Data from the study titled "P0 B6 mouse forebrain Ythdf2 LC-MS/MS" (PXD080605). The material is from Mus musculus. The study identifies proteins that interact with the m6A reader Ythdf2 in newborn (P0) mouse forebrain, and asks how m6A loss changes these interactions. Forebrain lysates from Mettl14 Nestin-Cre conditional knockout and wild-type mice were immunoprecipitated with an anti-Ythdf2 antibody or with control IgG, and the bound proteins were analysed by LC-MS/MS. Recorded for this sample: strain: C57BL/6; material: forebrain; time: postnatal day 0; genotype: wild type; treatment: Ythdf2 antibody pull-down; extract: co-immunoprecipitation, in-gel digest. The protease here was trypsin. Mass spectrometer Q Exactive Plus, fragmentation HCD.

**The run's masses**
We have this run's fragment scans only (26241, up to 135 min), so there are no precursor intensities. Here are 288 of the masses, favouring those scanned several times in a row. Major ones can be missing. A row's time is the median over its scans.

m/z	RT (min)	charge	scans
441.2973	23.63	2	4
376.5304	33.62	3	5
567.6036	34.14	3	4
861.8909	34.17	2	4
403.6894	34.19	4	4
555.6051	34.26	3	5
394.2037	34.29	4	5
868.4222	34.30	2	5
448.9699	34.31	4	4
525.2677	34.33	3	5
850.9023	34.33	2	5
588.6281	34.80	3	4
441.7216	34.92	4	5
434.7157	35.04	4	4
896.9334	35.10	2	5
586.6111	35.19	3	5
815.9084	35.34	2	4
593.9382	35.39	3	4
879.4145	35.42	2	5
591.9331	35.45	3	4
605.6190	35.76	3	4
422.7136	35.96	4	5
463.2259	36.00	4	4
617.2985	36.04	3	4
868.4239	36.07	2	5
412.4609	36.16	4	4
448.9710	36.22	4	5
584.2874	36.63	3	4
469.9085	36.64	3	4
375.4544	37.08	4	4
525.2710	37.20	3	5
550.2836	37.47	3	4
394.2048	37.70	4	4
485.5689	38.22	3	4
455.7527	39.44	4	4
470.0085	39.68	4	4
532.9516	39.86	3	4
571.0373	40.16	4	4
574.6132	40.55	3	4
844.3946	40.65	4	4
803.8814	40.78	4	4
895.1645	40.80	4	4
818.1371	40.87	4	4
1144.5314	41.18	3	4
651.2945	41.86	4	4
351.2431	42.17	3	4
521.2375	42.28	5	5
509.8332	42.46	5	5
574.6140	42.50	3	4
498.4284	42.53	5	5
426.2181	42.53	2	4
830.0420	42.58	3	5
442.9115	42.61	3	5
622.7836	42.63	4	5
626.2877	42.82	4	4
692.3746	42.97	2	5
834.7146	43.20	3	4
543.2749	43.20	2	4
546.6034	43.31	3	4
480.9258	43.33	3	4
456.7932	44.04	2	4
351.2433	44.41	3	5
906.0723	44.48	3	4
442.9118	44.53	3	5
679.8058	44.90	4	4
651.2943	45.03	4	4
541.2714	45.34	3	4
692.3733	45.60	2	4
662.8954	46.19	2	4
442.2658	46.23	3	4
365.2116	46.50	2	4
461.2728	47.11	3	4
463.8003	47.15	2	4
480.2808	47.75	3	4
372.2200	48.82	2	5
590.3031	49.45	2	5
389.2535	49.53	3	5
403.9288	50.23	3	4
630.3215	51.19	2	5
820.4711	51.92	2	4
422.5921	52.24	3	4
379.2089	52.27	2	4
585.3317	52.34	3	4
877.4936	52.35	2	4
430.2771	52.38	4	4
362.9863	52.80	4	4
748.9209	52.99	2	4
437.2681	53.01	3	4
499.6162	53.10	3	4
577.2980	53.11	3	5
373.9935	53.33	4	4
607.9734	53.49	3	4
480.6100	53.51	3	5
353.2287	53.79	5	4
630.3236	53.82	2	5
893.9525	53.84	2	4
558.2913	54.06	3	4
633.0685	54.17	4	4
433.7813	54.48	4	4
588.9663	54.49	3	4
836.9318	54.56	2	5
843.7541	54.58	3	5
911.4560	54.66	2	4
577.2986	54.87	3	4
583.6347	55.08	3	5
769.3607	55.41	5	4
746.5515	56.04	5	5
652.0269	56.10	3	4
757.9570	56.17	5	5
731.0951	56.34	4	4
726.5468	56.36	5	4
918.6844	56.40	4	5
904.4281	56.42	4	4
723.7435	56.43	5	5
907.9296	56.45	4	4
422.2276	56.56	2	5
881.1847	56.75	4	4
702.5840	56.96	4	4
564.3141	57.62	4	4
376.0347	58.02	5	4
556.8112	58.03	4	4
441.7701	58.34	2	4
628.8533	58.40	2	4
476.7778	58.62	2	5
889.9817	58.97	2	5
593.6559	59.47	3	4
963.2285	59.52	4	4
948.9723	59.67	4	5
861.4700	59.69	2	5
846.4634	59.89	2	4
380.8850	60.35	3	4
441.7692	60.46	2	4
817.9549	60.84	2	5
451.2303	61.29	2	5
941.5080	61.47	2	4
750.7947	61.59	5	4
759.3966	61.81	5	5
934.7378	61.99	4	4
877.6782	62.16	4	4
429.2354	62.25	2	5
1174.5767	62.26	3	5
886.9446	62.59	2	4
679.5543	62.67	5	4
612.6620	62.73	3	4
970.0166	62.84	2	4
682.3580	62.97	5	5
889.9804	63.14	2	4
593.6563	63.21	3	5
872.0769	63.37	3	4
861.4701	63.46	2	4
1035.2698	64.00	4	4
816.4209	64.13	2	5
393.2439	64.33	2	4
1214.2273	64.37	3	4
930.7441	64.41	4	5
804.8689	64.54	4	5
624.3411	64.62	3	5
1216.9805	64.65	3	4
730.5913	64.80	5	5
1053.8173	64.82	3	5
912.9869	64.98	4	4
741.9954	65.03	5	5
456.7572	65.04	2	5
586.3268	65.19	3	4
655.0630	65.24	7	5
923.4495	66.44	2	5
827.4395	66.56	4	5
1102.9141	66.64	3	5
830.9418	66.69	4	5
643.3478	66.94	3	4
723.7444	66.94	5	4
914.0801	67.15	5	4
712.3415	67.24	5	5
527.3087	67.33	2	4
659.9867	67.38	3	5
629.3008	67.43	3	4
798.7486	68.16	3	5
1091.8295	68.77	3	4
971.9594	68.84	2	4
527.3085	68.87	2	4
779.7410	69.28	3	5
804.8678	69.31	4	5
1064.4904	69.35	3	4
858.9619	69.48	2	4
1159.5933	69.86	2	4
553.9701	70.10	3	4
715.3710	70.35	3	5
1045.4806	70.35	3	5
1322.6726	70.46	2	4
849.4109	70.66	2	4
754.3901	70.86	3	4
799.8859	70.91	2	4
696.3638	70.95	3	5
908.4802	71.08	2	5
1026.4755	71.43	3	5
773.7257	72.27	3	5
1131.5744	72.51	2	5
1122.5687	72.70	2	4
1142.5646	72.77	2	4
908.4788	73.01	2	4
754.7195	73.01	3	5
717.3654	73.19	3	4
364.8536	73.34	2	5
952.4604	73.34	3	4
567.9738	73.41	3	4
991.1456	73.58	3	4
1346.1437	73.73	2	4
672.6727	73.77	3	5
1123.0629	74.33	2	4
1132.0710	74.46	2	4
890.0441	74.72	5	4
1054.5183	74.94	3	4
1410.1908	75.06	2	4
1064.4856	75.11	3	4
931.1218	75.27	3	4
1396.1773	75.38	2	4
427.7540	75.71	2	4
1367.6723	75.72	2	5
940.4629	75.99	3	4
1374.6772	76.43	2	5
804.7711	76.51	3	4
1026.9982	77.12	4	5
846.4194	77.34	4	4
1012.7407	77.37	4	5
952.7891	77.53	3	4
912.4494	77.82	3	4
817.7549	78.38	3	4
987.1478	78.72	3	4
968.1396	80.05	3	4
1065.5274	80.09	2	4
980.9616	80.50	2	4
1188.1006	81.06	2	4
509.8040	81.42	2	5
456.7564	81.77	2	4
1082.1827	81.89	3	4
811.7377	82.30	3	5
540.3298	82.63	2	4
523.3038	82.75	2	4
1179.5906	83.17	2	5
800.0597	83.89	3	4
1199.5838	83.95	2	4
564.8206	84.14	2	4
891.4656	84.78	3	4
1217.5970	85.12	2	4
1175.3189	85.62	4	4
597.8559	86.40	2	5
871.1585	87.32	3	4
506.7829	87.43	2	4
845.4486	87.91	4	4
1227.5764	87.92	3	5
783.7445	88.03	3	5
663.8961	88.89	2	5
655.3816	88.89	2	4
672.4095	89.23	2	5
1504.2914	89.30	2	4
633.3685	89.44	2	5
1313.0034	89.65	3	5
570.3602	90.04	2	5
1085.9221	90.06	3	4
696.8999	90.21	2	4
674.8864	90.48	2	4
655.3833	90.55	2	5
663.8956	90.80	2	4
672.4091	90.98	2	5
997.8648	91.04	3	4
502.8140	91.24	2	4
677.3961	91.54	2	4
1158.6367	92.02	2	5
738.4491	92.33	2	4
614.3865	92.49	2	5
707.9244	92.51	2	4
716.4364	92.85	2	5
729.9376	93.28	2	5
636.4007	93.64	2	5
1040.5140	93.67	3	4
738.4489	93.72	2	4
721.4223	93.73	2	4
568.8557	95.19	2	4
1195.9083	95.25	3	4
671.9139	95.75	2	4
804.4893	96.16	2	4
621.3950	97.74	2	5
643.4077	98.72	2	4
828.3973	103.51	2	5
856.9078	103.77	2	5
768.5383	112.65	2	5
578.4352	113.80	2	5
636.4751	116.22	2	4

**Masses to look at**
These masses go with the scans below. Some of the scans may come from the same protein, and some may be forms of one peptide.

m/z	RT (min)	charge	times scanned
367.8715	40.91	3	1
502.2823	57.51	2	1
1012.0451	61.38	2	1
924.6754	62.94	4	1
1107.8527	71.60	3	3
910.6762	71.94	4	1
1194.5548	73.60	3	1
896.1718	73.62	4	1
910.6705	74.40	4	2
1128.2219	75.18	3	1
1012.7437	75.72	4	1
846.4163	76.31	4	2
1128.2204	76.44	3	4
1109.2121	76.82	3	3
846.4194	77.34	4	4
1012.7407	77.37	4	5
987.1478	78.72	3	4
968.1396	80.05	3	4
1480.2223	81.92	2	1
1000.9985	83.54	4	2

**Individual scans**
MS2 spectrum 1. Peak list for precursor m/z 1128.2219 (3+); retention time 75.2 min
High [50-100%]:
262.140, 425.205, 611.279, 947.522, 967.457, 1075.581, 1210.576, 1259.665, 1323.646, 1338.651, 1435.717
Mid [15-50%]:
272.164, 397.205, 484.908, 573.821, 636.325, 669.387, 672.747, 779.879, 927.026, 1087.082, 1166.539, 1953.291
Assignment: LASYLD(cam)KVQALEEANNDLENKIQDWYDK
Assignment confidence: 20%
Could also be: LASYLDK(cam)VQALEEANNDLENKIQDWYDK, 10%; (cam)-LASYLDKVQALEEANNDLENKIQDWYDK, 5%; other, 65%
The fragments leave the site open.
Protein: Keratin, type I cytoskeletal 9 (KRT9, P35527, Homo sapiens) (or a close relative), a common contaminant, if the peptide is right
Peak identities for the first candidate: 262.140 = y2 | 272.164 = b3 | 425.205 = y3 | 573.821 = b10^2+ | 611.279 = y4 | 947.522 = b8 | 967.457 = y7 | 1075.581 = b9 | 1323.646 = y22-17^2+ | 1338.651 = y10

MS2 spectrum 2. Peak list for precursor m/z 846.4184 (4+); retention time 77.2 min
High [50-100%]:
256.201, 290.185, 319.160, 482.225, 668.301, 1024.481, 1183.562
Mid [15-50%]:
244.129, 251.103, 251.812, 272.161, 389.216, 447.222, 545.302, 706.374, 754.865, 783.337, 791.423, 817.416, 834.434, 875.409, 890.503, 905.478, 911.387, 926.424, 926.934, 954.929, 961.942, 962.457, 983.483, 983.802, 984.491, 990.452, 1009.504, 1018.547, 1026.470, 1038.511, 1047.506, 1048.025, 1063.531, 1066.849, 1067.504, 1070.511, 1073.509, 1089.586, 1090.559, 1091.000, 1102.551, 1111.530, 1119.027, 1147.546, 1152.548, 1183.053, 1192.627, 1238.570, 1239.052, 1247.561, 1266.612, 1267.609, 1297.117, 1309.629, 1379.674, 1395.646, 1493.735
Assignment: LASYLDKVQALEEANNDLENKIQDWYD(cam)K
Assignment confidence: 70%
Could also be: other, 30%
Protein: Keratin, type I cytoskeletal 9 (KRT9, P35527, Homo sapiens) (or a close relative), a common contaminant, if the peptide is right
Peak identities: 244.129 = internal-DK | 251.103 = internal-SY | 272.161 = b3 | 319.160 = y2 | 482.225 = y3 | 545.302 = b10^2+ | 668.301 = y4 | 754.865 = y11^2+ | 783.337 = y5 | 791.423 = b7 | 890.503 = b8 | 911.387 = y6 | 926.424 = y14^2+ | 961.942 = y15^2+ | 983.483 = y24^3+ | 1018.547 = b9 | 1024.481 = y7 | 1026.470 = y16^2+ | 1066.849 = y26^3+ | 1089.586 = b10 | 1091.000 = y17^2+ | 1147.546 = y18^2+ | 1152.548 = y8 | 1183.053 = y19^2+ | 1183.562 = y19^2+ isotope | 1238.570 = y20-17^2+ | 1266.612 = y9 | 1267.609 = y9 isotope | 1395.646 = y10

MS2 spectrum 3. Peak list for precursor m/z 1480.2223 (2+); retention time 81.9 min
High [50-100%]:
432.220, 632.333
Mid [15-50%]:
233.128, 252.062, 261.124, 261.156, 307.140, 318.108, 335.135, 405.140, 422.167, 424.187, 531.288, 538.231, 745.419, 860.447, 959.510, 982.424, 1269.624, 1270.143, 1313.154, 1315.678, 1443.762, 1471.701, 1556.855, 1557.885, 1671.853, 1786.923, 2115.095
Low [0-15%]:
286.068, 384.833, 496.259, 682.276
Assignment: (cam)-NYSPYYNTIDDLKDQIVDLTVGNNK
Assignment confidence: 70%
Could also be: other, 30%
Protein: Keratin, type I cytoskeletal 9 (KRT9, P35527, Homo sapiens) (or a close relative), a common contaminant, if the peptide is right
Peak identities: 233.128 = internal-PY-28 | 261.124 = internal-PY | 261.156 = y2 | 307.140 = a2 | 318.108 = b2-17 | 335.135 = b2 | 405.140 = b3-17 | 422.167 = b3 | 424.187 = internal-PYY | 432.220 = y4 | 531.288 = y5 | 538.231 = internal-PYYN | 632.333 = y6 | 682.276 = b5 | 745.419 = y7 | 860.447 = y8 | 959.510 = y9 | 1269.624 = y22^2+ | 1313.154 = y23^2+ | 1315.678 = y12 | 1443.762 = y13 | 1471.701 = parent-17^2+ | 1556.855 = y14 | 1786.923 = y16 | 2115.095 = y19

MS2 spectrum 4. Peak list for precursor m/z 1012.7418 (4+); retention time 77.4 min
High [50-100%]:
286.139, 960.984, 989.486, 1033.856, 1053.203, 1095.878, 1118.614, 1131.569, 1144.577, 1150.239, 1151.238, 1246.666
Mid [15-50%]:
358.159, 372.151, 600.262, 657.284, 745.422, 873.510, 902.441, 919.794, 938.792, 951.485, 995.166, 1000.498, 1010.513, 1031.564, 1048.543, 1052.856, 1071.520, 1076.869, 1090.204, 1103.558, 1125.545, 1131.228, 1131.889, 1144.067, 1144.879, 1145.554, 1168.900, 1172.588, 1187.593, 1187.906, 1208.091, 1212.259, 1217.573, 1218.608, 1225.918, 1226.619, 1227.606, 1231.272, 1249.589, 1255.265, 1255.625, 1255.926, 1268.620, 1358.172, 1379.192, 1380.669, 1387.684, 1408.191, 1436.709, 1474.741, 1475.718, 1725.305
Assignment: unidentified

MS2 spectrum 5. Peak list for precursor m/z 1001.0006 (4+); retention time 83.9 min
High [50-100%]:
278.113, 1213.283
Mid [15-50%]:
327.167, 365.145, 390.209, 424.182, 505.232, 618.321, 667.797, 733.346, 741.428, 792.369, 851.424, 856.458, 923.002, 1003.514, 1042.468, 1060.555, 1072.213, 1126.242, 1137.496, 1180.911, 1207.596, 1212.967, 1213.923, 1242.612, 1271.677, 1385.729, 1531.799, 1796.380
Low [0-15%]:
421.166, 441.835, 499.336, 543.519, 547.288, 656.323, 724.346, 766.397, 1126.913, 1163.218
Assignment: NYSPYYNTIDDLKDQIVD(cam)LTVGNNKTLLDIDNTR
Assignment confidence: 10%
Could also be: NYSPYYNTIDDLKD(cam)QIVDLTVGNNKTLLDIDNTR, 10%; NYSPYYNTIDDLKDQIVDLTVGNNK(cam)TLLDIDNTR, 5%; NYSPYYNTIDDLK(cam)DQIVDLTVGNNKTLLDIDNTR, 5%; other, 70%
The fragments leave the site open.
Protein: Keratin, type I cytoskeletal 9 (KRT9, P35527, Homo sapiens) (or a close relative), a common contaminant, if the peptide is right
Peak identities for the first candidate: 278.113 = b2 | 365.145 = b3 | 390.209 = y3 | 505.232 = y4 | 618.321 = y5 | 733.346 = y6 | 1060.555 = y9 | 1126.242 = y29^3+ | 1242.612 = b32^3+ | 1271.677 = y22^2+ | 1385.729 = y24^2+

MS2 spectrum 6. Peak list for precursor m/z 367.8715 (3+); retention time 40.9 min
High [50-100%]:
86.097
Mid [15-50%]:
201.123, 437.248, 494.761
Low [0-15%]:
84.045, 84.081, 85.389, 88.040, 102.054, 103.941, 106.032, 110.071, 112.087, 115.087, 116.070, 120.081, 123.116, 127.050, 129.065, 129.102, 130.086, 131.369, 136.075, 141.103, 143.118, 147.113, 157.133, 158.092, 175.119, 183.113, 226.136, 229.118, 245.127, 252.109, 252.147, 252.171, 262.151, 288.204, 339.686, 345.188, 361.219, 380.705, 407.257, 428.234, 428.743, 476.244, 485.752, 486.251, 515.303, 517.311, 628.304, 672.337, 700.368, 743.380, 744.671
Assignment: IDIAGRDVSR
Assignment confidence: 99%
Protein: Alpha-centractin (Actr1a, P61164)
Peak identities: 86.097 = Imm-L/I | 88.040 = Imm-D | 112.087 = Imm-R-17 | 129.065 = internal-AG | 158.092 = y1-17 | 175.119 = y1 | 201.123 = a2 | 229.118 = b2 | 245.127 = y2-17 | 262.151 = y2 | 345.188 = y6^2+ | 361.219 = y3 | 380.705 = y7^2+ | 437.248 = y8^2+ | 476.244 = y4 | 485.752 = y9-18^2+ | 486.251 = y9-17^2+ | 494.761 = y9^2+ | 672.337 = y6-17 | 743.380 = y7-17

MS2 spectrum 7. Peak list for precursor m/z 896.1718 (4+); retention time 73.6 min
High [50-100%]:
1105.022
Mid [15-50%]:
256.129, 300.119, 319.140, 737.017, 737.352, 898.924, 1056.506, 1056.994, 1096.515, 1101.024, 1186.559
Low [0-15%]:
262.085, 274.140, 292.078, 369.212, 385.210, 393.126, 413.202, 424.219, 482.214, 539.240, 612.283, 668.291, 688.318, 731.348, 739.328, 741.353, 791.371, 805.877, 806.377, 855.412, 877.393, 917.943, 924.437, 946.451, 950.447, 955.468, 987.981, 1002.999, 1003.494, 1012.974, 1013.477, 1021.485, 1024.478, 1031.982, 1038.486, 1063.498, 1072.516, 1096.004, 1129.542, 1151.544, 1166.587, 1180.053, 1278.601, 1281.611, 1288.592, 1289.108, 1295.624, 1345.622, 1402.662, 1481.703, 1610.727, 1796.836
Assignment: SVSLTC(cam)MINGFYPSDISVEWEKNGKAEDNYK
Assignment confidence: 99%
Peak identities: 256.129 = b3-18 | 262.085 = internal-TC(cam) | 274.140 = b3 | 292.078 = internal-C(cam)M | 300.119 = internal-PSD | 319.140 = internal-NGF | 369.212 = b4-18 | 393.126 = internal-TC(cam)M | 413.202 = internal-PSDI | 424.219 = y3 | 539.240 = y4 | 668.291 = y5 | 737.017 = y19^3+ | 737.352 = y19^3+ isotope | 739.328 = y6 | 741.353 = y12^2+ | 791.371 = y20^3+ | 805.877 = y13^2+ | 806.377 = y13^2+ isotope | 855.412 = y14^2+ | 898.924 = y15^2+ | 924.437 = y8 | 946.451 = y16-18^2+ | 955.468 = y16^2+ | 1012.974 = y17^2+ | 1013.477 = y17^2+ isotope | 1038.486 = y9 | 1056.506 = y18^2+ | 1063.498 = b10 | 1096.004 = y19-18^2+ | 1096.515 = y19-17^2+ | 1105.022 = y19^2+ | 1166.587 = y10 | 1186.559 = y20^2+ | 1278.601 = y11-17 | 1288.592 = y22^2+ | 1295.624 = y11 | 1345.622 = y23^2+ | 1481.703 = y12 | 1610.727 = y13 | 1796.836 = y15

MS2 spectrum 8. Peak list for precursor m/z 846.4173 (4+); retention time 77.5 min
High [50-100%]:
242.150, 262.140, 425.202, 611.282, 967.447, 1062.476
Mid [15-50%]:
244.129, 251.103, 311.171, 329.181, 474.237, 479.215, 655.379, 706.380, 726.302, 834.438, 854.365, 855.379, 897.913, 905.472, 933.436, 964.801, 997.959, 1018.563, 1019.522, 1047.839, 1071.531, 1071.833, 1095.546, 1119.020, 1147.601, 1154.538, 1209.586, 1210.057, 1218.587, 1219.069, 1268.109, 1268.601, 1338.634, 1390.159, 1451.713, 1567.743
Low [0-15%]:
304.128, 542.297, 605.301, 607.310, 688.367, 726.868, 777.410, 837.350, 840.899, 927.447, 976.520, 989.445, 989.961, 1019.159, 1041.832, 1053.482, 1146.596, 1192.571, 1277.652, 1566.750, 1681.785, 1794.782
Assignment: (cam)-LASYLDKVQALEEANNDLENKIQDWYDK
Assignment confidence: 80%
Could also be: other, 20%
Protein: Keratin, type I cytoskeletal 9 (KRT9, P35527, Homo sapiens) (or a close relative), a common contaminant, if the peptide is right
Peak identities: 242.150 = b2 | 244.129 = y2-18 | 251.103 = internal-SY | 262.140 = y2 | 311.171 = b3-18 | 329.181 = b3 | 425.202 = y3 | 474.237 = b4-18 | 479.215 = internal-SYLD | 605.301 = y9^2+ | 611.282 = y4 | 726.302 = y5 | 837.350 = y6-17 | 840.899 = y13^2+ | 854.365 = y6 | 897.913 = y14^2+ | 933.436 = y15^2+ | 967.447 = y7 | 989.445 = y16-17^2+ | 997.959 = y16^2+ | 1047.839 = y26^3+ | 1053.482 = y17-18^2+ | 1062.476 = y17^2+ | 1071.531 = y27^3+ | 1095.546 = y8 | 1119.020 = y18^2+ | 1154.538 = y19^2+ | 1192.571 = y9-17 | 1209.586 = y9 | 1210.057 = y20-17^2+ | 1268.109 = y21^2+ | 1268.601 = y21^2+ isotope | 1338.634 = y10 | 1451.713 = y11 | 1566.750 = y12 | 1567.743 = y12 isotope

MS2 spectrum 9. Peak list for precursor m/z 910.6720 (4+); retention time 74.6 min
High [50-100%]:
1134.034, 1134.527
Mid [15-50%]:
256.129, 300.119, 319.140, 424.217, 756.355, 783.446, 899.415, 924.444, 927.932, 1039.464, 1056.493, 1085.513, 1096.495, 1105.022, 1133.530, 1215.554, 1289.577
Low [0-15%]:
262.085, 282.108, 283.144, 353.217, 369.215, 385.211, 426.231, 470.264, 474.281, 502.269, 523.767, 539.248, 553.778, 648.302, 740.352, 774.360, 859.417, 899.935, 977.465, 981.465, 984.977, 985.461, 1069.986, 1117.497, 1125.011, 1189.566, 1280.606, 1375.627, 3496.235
Assignment: SVSLTC(cam)MINGFYPSDISVEWEKNGK(cm)AEDNYK
Assignment confidence: 20%
Could also be: SVSLTC(cam)MINGFYPSDISVEWEK(cm)NGKAEDNYK, 10%; other, 70%
The fragments leave the site open.
Peak identities for the first candidate: 256.129 = b3-18 | 282.108 = internal-PSD-18 | 300.119 = internal-PSD | 319.140 = internal-NGF | 369.215 = b4-18 | 424.217 = y3 | 470.264 = b5-18 | 539.248 = y4 | 648.302 = b6 | 756.355 = y19^3+ | 927.932 = y15^2+ | 1085.513 = y18^2+ | 1096.495 = y9 | 1125.011 = y19-18^2+ | 1134.034 = y19^2+ | 1134.527 = y19^2+ isotope | 1215.554 = y20^2+

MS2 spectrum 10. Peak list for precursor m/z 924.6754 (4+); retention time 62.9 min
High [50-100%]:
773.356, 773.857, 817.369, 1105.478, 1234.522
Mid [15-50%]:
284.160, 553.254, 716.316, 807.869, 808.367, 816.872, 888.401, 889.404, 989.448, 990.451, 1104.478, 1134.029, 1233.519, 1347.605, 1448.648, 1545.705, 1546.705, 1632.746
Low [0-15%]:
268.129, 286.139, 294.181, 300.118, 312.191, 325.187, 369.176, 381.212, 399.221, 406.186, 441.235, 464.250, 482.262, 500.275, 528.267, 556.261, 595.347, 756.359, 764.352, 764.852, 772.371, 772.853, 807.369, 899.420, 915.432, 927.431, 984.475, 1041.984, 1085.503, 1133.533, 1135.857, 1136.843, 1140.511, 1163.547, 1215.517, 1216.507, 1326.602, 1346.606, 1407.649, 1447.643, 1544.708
Assignment: unknown

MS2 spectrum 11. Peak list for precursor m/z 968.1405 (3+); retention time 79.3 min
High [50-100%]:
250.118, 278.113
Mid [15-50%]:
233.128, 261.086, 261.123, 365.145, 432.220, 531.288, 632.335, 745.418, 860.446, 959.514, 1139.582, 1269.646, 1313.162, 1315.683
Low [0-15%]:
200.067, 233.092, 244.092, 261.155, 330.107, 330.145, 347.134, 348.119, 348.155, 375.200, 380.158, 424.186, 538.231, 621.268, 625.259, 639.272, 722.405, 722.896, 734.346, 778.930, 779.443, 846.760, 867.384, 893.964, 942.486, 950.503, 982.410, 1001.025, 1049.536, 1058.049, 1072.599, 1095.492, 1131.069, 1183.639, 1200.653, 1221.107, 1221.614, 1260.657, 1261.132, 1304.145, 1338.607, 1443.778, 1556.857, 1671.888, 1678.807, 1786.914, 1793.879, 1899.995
Assignment: NYSPYYNTIDDLKDQIVDLTVGNNK
Assignment confidence: 99%
Protein: Keratin, type I cytoskeletal 9 (KRT9, P35527, Homo sapiens) (or a close relative), a common contaminant
Peak identities: 233.128 = internal-PY-28 | 244.092 = internal-DQ | 250.118 = a2 | 261.086 = b2-17 | 261.123 = internal-PY | 261.155 = y2 | 278.113 = b2 | 330.145 = internal-YSP-18 | 347.134 = b3-18 | 348.119 = b3-17 | 348.155 = internal-YSP | 365.145 = b3 | 375.200 = y3 | 424.186 = internal-PYY | 432.220 = y4 | 531.288 = y5 | 538.231 = internal-PYYN | 625.259 = b5 | 632.335 = y6 | 639.272 = internal-PYYNT | 745.418 = y7 | 778.930 = y14^2+ | 846.760 = y22^3+ | 860.446 = y8 | 893.964 = y16^2+ | 942.486 = y9-17 | 950.503 = y17^2+ | 959.514 = y9 | 1001.025 = y18^2+ | 1049.536 = y19-17^2+ | 1058.049 = y19^2+ | 1072.599 = y10 | 1131.069 = y20-17^2+ | 1139.582 = y20^2+ | 1183.639 = y11-17 | 1200.653 = y11 | 1221.107 = y21^2+ | 1221.614 = y21^2+ isotope | 1261.132 = y22-17^2+ | 1269.646 = y22^2+ | 1304.145 = y23-18^2+ | 1313.162 = y23^2+ | 1315.683 = y12 | 1443.778 = y13 | 1556.857 = y14 | 1671.888 = y15 | 1786.914 = y16 | 1899.995 = y17

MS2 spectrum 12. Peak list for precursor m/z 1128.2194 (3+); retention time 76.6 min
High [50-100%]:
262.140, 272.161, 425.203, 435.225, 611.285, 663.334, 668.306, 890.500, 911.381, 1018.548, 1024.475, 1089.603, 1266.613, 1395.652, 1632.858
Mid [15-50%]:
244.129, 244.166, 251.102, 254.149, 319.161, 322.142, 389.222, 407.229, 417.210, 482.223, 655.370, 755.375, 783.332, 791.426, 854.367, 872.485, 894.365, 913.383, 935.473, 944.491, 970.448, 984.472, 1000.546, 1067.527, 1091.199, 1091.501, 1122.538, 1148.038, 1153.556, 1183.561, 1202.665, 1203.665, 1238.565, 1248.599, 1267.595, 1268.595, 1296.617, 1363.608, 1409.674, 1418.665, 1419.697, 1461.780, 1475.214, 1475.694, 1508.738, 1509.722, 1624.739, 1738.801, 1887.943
Assignment: LASYLDKVQALEEANNDLENKIQD(cam)WYDK
Assignment confidence: 60%
Could also be: LASYLDKVQALEEANNDLENKIQDWYD(cam)K, 15%; other, 25%
The fragments leave the site open.
Protein: Keratin, type I cytoskeletal 9 (KRT9, P35527, Homo sapiens) (or a close relative), a common contaminant, if the peptide is right
Peak identities for the first candidate: 244.129 = y2-18 | 244.166 = a3 | 251.102 = internal-SY | 254.149 = b3-18 | 262.140 = y2 | 272.161 = b3 | 322.142 = internal-ASY | 407.229 = a4 | 417.210 = b4-18 | 425.203 = y3 | 435.225 = b4 | 611.285 = y4 | 663.334 = b6 | 783.332 = y5 | 791.426 = b7 | 872.485 = b8-18 | 890.500 = b8 | 894.365 = y6-17 | 911.381 = y6 | 1000.546 = b9-18 | 1018.548 = b9 | 1024.475 = y7 | 1089.603 = b10 | 1122.538 = parent-17^3+ | 1202.665 = b11 | 1203.665 = b11 isotope | 1238.565 = y20-17^2+ | 1248.599 = y9-18 | 1266.613 = y9 | 1296.617 = y21^2+ | 1395.652 = y10 | 1409.674 = y23-17^2+ | 1508.738 = y11

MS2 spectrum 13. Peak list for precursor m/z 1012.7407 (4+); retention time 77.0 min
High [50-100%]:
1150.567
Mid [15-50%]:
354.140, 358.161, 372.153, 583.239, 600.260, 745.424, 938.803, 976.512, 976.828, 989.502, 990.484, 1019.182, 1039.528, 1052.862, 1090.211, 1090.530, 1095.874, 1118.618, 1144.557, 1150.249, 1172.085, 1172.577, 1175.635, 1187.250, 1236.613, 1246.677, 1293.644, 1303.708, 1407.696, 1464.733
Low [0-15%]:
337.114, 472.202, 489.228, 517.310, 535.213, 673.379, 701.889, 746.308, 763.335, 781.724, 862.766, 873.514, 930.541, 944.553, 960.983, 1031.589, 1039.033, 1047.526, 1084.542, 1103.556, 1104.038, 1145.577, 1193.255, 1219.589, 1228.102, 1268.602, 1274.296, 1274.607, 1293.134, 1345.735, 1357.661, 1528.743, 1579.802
Assignment: DIENQYETQITQIEHEVSSSGQE(cam)VQSSAKEVTQLR
Assignment confidence: 55%
Could also be: DIENQYETQITQIEHE(cam)VSSSGQEVQSSAKEVTQLR, 5%; other, 40%
The fragments leave the site open.
Protein: Keratin, type I cytoskeletal 9 (KRT9, P35527, Homo sapiens) (or a close relative), a common contaminant, if the peptide is right
Peak identities for the first candidate: 354.140 = internal-ENQ-18 | 358.161 = b3 | 372.153 = internal-ENQ | 472.202 = b4 | 517.310 = y4 | 535.213 = internal-ENQY | 583.239 = b5-17 | 600.260 = b5 | 673.379 = y12^2+ | 745.424 = y6 | 746.308 = b6-17 | 763.335 = b6 | 781.724 = y21^3+ | 873.514 = y7 | 938.803 = y25^3+ | 944.553 = y8 | 976.512 = y26^3+ | 989.502 = y18^2+ | 1019.182 = y27^3+ | 1031.589 = y9 | 1039.033 = y19^2+ | 1039.528 = y19^2+ isotope | 1052.862 = y28^3+ | 1095.874 = y29^3+ | 1103.556 = y20^2+ | 1118.618 = y10 | 1150.249 = y30^3+ | 1172.085 = y21^2+ | 1172.577 = y21^2+ isotope | 1228.102 = y22-17^2+ | 1236.613 = y22^2+ | 1246.677 = y11 | 1293.134 = y23^2+ | 1293.644 = y23^2+ isotope | 1345.735 = y12 | 1407.696 = y25^2+

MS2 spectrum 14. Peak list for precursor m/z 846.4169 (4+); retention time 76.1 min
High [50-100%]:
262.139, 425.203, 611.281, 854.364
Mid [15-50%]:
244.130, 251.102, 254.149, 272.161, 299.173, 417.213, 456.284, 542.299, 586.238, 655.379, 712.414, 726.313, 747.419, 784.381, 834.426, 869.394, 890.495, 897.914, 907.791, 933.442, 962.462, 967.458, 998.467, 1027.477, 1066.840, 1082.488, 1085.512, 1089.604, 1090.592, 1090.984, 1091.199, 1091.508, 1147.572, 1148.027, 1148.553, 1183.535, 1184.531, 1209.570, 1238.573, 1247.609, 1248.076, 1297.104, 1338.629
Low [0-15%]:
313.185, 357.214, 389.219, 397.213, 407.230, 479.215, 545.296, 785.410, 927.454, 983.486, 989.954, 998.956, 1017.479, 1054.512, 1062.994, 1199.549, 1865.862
Assignment: LASYLDKVQALE(cam)EANNDLENKIQDWYDK
Assignment confidence: 40%
Could also be: LASYLDKVQALEE(cam)ANNDLENKIQDWYDK, 35%; other, 25%
The fragments leave the site open.
Protein: Keratin, type I cytoskeletal 9 (KRT9, P35527, Homo sapiens) (or a close relative), a common contaminant, if the peptide is right
Peak identities for the first candidate: 244.130 = y2-18 | 251.102 = internal-SY | 254.149 = b3-18 | 262.139 = y2 | 272.161 = b3 | 299.173 = internal-VQA | 313.185 = internal-QAL | 357.214 = internal-LDK | 417.213 = b4-18 | 425.203 = y3 | 456.284 = internal-LDKV | 479.215 = internal-SYLD | 545.296 = b10^2+ | 611.281 = y4 | 726.313 = y5 | 854.364 = y6 | 890.495 = b8 | 897.914 = y14^2+ | 933.442 = y15^2+ | 967.458 = y7 | 983.486 = y24^3+ | 1066.840 = y26^3+ | 1082.488 = y17-17^2+ | 1089.604 = b10 | 1090.984 = y17^2+ | 1209.570 = y9 | 1238.573 = y20-17^2+ | 1338.629 = y10 | 1865.862 = y15

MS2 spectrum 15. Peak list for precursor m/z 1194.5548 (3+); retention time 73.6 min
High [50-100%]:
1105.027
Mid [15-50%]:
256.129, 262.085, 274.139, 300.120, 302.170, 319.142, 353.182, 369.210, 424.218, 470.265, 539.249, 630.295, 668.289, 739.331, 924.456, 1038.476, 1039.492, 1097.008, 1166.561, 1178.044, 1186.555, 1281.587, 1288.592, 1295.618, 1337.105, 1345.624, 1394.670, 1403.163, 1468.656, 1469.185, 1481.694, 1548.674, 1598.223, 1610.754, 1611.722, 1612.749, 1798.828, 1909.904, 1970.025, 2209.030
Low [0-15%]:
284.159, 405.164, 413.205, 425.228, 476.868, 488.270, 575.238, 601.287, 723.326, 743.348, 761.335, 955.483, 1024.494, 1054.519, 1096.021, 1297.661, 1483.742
The same neutral mass as scan 7, in a different charge state and at about the same time. The peaks in common include scan 7's y11, y12, y13, y16^2+, y19^2+, y20^2+, y22^2+ and y23^2+.
Assignment: SVSLTC(cam)MINGFYPSDISVEWEKNGKAEDNYK
Assignment confidence: 99%
Peak identities: 256.129 = b3-18 | 262.085 = internal-TC(cam) | 274.139 = b3 | 284.159 = internal-SLT-18 | 300.120 = internal-PSD | 302.170 = internal-SLT | 319.142 = internal-NGF | 369.210 = b4-18 | 405.164 = internal-C(cam)MI | 413.205 = internal-PSDI | 424.218 = y3 | 470.265 = b5-18 | 488.270 = b5 | 539.249 = y4 | 630.295 = b6-18 | 668.289 = y5 | 739.331 = y6 | 761.335 = b7-18 | 924.456 = y8 | 955.483 = y16^2+ | 1038.476 = y9 | 1096.021 = y19-18^2+ | 1105.027 = y19^2+ | 1166.561 = y10 | 1178.044 = y20-17^2+ | 1186.555 = y20^2+ | 1288.592 = y22^2+ | 1295.618 = y11 | 1337.105 = y23-17^2+ | 1345.624 = y23^2+ | 1481.694 = y12 | 1598.223 = y27^2+ | 1610.754 = y13 | 1909.904 = y16 | 2209.030 = y19

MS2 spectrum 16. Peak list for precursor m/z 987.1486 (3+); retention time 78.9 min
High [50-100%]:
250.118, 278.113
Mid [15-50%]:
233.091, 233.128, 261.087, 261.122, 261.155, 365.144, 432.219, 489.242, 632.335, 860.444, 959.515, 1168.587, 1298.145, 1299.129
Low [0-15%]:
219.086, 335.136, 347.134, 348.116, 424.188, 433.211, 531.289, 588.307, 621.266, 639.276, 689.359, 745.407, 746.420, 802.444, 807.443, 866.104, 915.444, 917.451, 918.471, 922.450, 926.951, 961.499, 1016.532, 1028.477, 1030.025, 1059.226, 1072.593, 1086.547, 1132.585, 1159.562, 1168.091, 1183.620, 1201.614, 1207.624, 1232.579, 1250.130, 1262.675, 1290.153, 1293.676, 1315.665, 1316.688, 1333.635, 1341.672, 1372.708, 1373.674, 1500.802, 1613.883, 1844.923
Against scan 11, this peptide measures about 57.02 Da heavier. The peaks in common include scan 11's b3, y2, y4, y5, y6, y8, y9 and y10. Moved by the same mass, divided by the ion's charge: scan 11's y12 to 1372.708, y13 to 1500.802, y14 to 1613.883, y14^2+ to 807.443, y19^2+ to 1086.547.
Assignment: NYSPYYNTIDDLKD(cam)QIVDLTVGNNK
Assignment confidence: 65%
Could also be: NYSPYYNTIDDLK(cam)DQIVDLTVGNNK, 10%; other, 25%
The fragments leave the site open.
Protein: Keratin, type I cytoskeletal 9 (KRT9, P35527, Homo sapiens) (or a close relative), a common contaminant, if the peptide is right
Peak identities for the first candidate: 233.128 = internal-PY-28 | 250.118 = a2 | 261.087 = b2-17 | 261.122 = internal-PY | 261.155 = y2 | 278.113 = b2 | 347.134 = b3-18 | 348.116 = b3-17 | 365.144 = b3 | 424.188 = internal-PYY | 432.219 = y4 | 531.289 = y5 | 632.335 = y6 | 639.276 = internal-PYYNT | 807.443 = y14^2+ | 860.444 = y8 | 959.515 = y9 | 1072.593 = y10 | 1086.547 = y19^2+ | 1159.562 = y20-17^2+ | 1168.091 = y20^2+ | 1168.587 = y20^2+ isotope | 1183.620 = y11-17 | 1298.145 = y22^2+ | 1341.672 = y23^2+ | 1372.708 = y12 | 1500.802 = y13 | 1613.883 = y14

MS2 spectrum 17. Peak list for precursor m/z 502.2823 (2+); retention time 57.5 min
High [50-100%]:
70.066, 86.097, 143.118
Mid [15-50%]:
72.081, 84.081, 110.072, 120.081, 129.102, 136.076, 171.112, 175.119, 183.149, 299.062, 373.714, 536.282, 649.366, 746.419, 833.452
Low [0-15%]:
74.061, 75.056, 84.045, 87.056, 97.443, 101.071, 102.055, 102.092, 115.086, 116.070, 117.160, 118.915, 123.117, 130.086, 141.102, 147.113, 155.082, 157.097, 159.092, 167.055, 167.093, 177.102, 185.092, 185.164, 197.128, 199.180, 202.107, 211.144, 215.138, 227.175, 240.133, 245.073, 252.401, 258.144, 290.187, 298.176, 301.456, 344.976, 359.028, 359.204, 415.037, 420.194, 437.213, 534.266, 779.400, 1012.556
Assignment: GISPIVFDR
Assignment confidence: 99%
Protein: YTH domain-containing protein 1 (Ythdc1, E9Q5K9)
Peak identities: 70.066 = Imm-P | 72.081 = Imm-V | 86.097 = Imm-L/I | 120.081 = Imm-F | 143.118 = a2 | 157.097 = internal-SP-28 | 171.112 = b2 | 175.119 = y1 | 183.149 = internal-PI-28 | 185.092 = internal-SP | 211.144 = internal-PI | 240.133 = b3-18 | 258.144 = b3 | 298.176 = internal-ISP | 373.714 = y6^2+ | 437.213 = y3 | 536.282 = y4 | 649.366 = y5 | 746.419 = y6 | 833.452 = y7

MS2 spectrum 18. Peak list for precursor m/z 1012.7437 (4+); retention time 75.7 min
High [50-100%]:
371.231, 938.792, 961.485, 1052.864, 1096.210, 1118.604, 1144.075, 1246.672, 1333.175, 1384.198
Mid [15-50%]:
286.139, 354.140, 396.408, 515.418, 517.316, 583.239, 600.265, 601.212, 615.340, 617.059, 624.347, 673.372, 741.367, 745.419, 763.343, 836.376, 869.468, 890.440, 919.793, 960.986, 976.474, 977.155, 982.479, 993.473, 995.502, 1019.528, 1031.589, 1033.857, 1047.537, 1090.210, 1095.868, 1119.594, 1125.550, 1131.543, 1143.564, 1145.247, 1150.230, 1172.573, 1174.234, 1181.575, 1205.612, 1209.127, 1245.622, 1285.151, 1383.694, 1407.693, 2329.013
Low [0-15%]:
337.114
Assignment: DIENQYETQITQIE(cam)HEVSSSGQEVQSSAKEVTQLR
Assignment confidence: 20%
Could also be: DIENQYETQITQIEH(cam)EVSSSGQEVQSSAKEVTQLR, 5%; DIENQYETQITQIEHE(cam)VSSSGQEVQSSAKEVTQLR, 5%; other, 70%
The fragments leave the site open.
Protein: Keratin, type I cytoskeletal 9 (KRT9, P35527, Homo sapiens) (or a close relative), a common contaminant, if the peptide is right
Peak identities for the first candidate: 517.316 = y4 | 583.239 = b5-17 | 600.265 = b5 | 673.372 = y12^2+ | 745.419 = y6 | 938.792 = y25^3+ | 960.986 = y18^2+ | 961.485 = y18^2+ isotope | 1031.589 = y9 | 1052.864 = y28^3+ | 1095.868 = y29^3+ | 1096.210 = y29^3+ isotope | 1118.604 = y10 | 1143.564 = y21^2+ | 1150.230 = y30^3+ | 1246.672 = y11 | 1407.693 = y25^2+

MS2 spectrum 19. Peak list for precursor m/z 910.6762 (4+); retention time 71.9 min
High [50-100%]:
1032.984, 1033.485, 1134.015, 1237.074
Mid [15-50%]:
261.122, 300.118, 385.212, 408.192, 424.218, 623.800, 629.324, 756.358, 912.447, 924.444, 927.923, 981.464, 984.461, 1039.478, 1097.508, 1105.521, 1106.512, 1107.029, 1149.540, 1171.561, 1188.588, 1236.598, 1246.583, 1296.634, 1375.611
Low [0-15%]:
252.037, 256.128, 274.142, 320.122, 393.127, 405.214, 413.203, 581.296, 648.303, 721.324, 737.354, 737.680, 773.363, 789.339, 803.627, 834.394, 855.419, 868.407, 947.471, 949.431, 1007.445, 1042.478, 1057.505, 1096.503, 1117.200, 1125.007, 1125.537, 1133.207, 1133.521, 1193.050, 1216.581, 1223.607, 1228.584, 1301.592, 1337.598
Assignment: SVSLTC(cam)MINGFYPSDISVEWEK(cm)NGKAEDNYK
Assignment confidence: 20%
Could also be: SVSLTC(cam)MINGFYPSDISVEWEKNGK(cm)AEDNYK, 15%; other, 65%
The fragments leave the site open.
Peak identities for the first candidate: 256.128 = b3-18 | 261.122 = y4-18^2+ | 274.142 = b3 | 300.118 = internal-PSD | 393.127 = internal-TC(cam)M | 408.192 = internal-FYP | 413.203 = internal-PSDI | 424.218 = y3 | 648.303 = b6 | 721.324 = y6-18 | 756.358 = y19^3+ | 924.444 = y8 | 927.923 = y15^2+ | 984.461 = y16^2+ | 1032.984 = y17-18^2+ | 1033.485 = y17-17^2+ | 1125.007 = y19-18^2+ | 1134.015 = y19^2+ | 1301.592 = b22^2+

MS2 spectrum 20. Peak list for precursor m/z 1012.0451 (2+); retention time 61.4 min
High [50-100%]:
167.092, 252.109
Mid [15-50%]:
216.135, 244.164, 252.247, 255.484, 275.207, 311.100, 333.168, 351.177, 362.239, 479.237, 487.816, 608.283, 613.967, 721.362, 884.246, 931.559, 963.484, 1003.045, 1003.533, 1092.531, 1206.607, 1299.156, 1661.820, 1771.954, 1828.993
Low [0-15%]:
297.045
Assignment: (cam)-HGVQELEIELQSQLSKK
Assignment confidence: 60%
Could also be: H(cam)GVQELEIELQSQLSKK, 25%
The fragments leave the site open.
Protein: Keratin, type I cytoskeletal 9 (KRT9, P35527, Homo sapiens) (or a close relative), a common contaminant
Peak identities for the first candidate: 167.092 = a1 | 216.135 = internal-SK | 252.109 = b2 | 275.207 = y2 | 333.168 = b3-18 | 351.177 = b3 | 362.239 = y3 | 479.237 = b4 | 608.283 = b5 | 721.362 = b6 | 931.559 = y8 | 963.484 = b8 | 1003.045 = parent-18^2+ | 1003.533 = parent-17^2+ | 1092.531 = b9 | 1661.820 = b14 | 1771.954 = y15 | 1828.993 = y16

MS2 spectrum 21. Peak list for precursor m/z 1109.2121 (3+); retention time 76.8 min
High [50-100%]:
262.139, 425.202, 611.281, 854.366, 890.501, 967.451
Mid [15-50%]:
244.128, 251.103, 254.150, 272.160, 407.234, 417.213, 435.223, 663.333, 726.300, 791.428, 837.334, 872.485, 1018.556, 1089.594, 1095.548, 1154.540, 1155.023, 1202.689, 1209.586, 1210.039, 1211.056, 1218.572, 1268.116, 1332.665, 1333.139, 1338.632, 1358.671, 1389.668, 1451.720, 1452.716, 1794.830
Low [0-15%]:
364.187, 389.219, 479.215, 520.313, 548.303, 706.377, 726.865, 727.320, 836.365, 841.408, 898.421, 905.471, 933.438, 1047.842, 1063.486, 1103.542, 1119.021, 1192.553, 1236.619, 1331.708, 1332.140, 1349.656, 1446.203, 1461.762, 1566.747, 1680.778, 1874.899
Assignment: LASYLDKVQALEEANNDLENKIQDWYDK
Assignment confidence: 99%
Protein: Keratin, type I cytoskeletal 9 (KRT9, P35527, Homo sapiens) (or a close relative), a common contaminant
Peak identities: 244.128 = y2-18 | 251.103 = internal-SY | 254.150 = b3-18 | 262.139 = y2 | 272.160 = b3 | 364.187 = internal-SYL | 417.213 = b4-18 | 425.202 = y3 | 435.223 = b4 | 479.215 = internal-SYLD | 520.313 = a5 | 548.303 = b5 | 611.281 = y4 | 663.333 = b6 | 726.300 = y5 | 791.428 = b7 | 836.365 = y6-18 | 837.334 = y6-17 | 854.366 = y6 | 872.485 = b8-18 | 890.501 = b8 | 933.438 = y15^2+ | 967.451 = y7 | 1018.556 = b9 | 1047.842 = y26^3+ | 1089.594 = b10 | 1095.548 = y8 | 1103.542 = parent-17^3+ | 1119.021 = y18^2+ | 1154.540 = y19^2+ | 1192.553 = y9-17 | 1202.689 = b11 | 1209.586 = y9 | 1210.039 = y20-17^2+ | 1218.572 = y20^2+ | 1236.619 = b22^2+ | 1268.116 = y21^2+ | 1331.708 = b12 | 1332.140 = y22^2+ | 1338.632 = y10 | 1349.656 = b24-17^2+ | 1389.668 = y23^2+ | 1446.203 = y24^2+ | 1451.720 = y11 | 1452.716 = y11 isotope | 1566.747 = y12 | 1680.778 = y13 | 1794.830 = y14 | 1874.899 = b17

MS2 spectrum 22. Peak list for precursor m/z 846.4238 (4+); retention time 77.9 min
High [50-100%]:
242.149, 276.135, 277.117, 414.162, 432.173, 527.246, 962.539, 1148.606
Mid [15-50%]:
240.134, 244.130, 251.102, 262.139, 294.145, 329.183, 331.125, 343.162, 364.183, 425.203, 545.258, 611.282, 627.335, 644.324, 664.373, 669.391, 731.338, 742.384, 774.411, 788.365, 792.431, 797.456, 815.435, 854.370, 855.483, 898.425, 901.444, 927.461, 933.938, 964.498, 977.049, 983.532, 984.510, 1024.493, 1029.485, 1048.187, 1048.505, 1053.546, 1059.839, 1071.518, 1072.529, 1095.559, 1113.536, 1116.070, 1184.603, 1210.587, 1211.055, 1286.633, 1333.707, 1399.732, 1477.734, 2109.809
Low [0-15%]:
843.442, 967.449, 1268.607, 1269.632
Assignment: (cam)-LASYLDKVQALEEANNDLENKIQDWYDK
Assignment confidence: 35%
Could also be: other, 65%
Protein: Keratin, type I cytoskeletal 9 (KRT9, P35527, Homo sapiens) (or a close relative), a common contaminant, if the peptide is right
Peak identities: 242.149 = b2 | 244.130 = y2-18 | 262.139 = y2 | 329.183 = b3 | 425.203 = y3 | 611.282 = y4 | 854.370 = y6 | 967.449 = y7 | 1071.518 = y27^3+ | 1095.559 = y8

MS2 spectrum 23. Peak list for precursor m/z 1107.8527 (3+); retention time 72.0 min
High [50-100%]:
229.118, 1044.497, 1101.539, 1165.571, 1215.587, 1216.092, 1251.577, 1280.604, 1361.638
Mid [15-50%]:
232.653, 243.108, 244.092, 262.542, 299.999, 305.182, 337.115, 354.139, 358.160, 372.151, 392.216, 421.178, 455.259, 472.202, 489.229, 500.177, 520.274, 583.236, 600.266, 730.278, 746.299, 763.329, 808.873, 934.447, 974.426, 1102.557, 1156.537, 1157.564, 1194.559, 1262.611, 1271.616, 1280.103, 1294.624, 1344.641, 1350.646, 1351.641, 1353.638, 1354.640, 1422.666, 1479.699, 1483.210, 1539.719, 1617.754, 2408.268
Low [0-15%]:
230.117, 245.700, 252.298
Assignment: DIENQYETQITQIEHEVSSSGQE(cam)VQSSAK
Assignment confidence: 65%
Could also be: other, 35%
Protein: Keratin, type I cytoskeletal 9 (KRT9, P35527, Homo sapiens) (or a close relative), a common contaminant, if the peptide is right
Peak identities: 229.118 = b2 | 305.182 = y3 | 354.139 = internal-ENQ-18 | 358.160 = b3 | 372.151 = internal-ENQ | 392.216 = y4 | 472.202 = b4 | 520.274 = y5 | 583.236 = b5-17 | 600.266 = b5 | 746.299 = b6-17 | 763.329 = b6 | 808.873 = y15^2+ | 1044.497 = y19^2+ | 1156.537 = y21-17^2+ | 1215.587 = y22^2+ | 1216.092 = y22^2+ isotope | 1251.577 = y12 | 1271.616 = y23-17^2+ | 1280.103 = y23^2+ | 1280.604 = y23^2+ isotope | 1350.646 = y13 | 1351.641 = y13 isotope | 1361.638 = y24^2+ | 1479.699 = y14

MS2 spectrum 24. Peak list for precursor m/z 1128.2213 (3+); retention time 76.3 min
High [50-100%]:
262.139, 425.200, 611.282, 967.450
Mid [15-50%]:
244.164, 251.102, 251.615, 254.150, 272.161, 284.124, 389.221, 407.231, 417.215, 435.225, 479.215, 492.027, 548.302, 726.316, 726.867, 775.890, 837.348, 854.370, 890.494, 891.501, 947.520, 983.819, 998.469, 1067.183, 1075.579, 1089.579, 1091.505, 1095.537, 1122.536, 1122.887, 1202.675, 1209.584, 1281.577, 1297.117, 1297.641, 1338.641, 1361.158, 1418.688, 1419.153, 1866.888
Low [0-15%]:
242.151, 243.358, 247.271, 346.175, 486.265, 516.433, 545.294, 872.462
Assignment: no peptide assigned

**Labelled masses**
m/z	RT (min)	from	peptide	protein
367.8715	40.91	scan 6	IDIAGRDVSR	Actr1a
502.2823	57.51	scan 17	GISPIVFDR	Ythdc1
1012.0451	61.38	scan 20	(cam)-HGVQELEIELQSQLSKK (site uncertain)	KRT9 of Homo sapiens (or a close relative), a contaminant
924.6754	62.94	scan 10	unknown	-
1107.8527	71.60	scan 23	DIENQYETQITQIEHEVSSSGQE(cam)VQSSAK (uncertain)	KRT9 of Homo sapiens (or a close relative), a contaminant, if the peptide is right
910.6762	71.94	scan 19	SVSLTC(cam)MINGFYPSDISVEWEK(cm)NGKAEDNYK (only a guess)	-
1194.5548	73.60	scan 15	SVSLTC(cam)MINGFYPSDISVEWEKNGKAEDNYK	-
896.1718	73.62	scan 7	SVSLTC(cam)MINGFYPSDISVEWEKNGKAEDNYK	-
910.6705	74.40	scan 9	SVSLTC(cam)MINGFYPSDISVEWEKNGK(cm)AEDNYK (only a guess)	-
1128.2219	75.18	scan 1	LASYLD(cam)KVQALEEANNDLENKIQDWYDK (only a guess)	KRT9 of Homo sapiens (or a close relative), a contaminant, if the peptide is right
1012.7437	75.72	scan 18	DIENQYETQITQIE(cam)HEVSSSGQEVQSSAKEVTQLR (only a guess)	KRT9 of Homo sapiens (or a close relative), a contaminant, if the peptide is right
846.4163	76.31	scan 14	LASYLDKVQALE(cam)EANNDLENKIQDWYDK (only a guess)	KRT9 of Homo sapiens (or a close relative), a contaminant, if the peptide is right
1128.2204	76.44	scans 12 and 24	LASYLDKVQALEEANNDLENKIQD(cam)WYDK (uncertain)	KRT9 of Homo sapiens (or a close relative), a contaminant, if the peptide is right
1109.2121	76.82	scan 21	LASYLDKVQALEEANNDLENKIQDWYDK	KRT9 of Homo sapiens (or a close relative), a contaminant
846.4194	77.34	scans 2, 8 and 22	(cam)-LASYLDKVQALEEANNDLENKIQDWYDK (uncertain)	KRT9 of Homo sapiens (or a close relative), a contaminant, if the peptide is right
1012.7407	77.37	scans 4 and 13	DIENQYETQITQIEHEVSSSGQE(cam)VQSSAKEVTQLR (uncertain)	KRT9 of Homo sapiens (or a close relative), a contaminant, if the peptide is right
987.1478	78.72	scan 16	NYSPYYNTIDDLKD(cam)QIVDLTVGNNK (uncertain)	KRT9 of Homo sapiens (or a close relative), a contaminant, if the peptide is right
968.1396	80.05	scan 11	NYSPYYNTIDDLKDQIVDLTVGNNK	KRT9 of Homo sapiens (or a close relative), a contaminant
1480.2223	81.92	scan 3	(cam)-NYSPYYNTIDDLKDQIVDLTVGNNK (uncertain)	KRT9 of Homo sapiens (or a close relative), a contaminant, if the peptide is right
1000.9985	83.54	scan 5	NYSPYYNTIDDLKDQIVD(cam)LTVGNNKTLLDIDNTR (only a guess)	KRT9 of Homo sapiens (or a close relative), a contaminant, if the peptide is right

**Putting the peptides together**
- Scans 11, 20 and 21: 3 peptides of Keratin, type I cytoskeletal 9 (KRT9, P35527, Homo sapiens), a common contaminant. These scans cover residues 164-191, 200-224 and 375-391 of its 623 residues. Scans 1, 2, 3, 5, 8, 12, 13, 14, 16, 18, 22 and 23 may belong here too.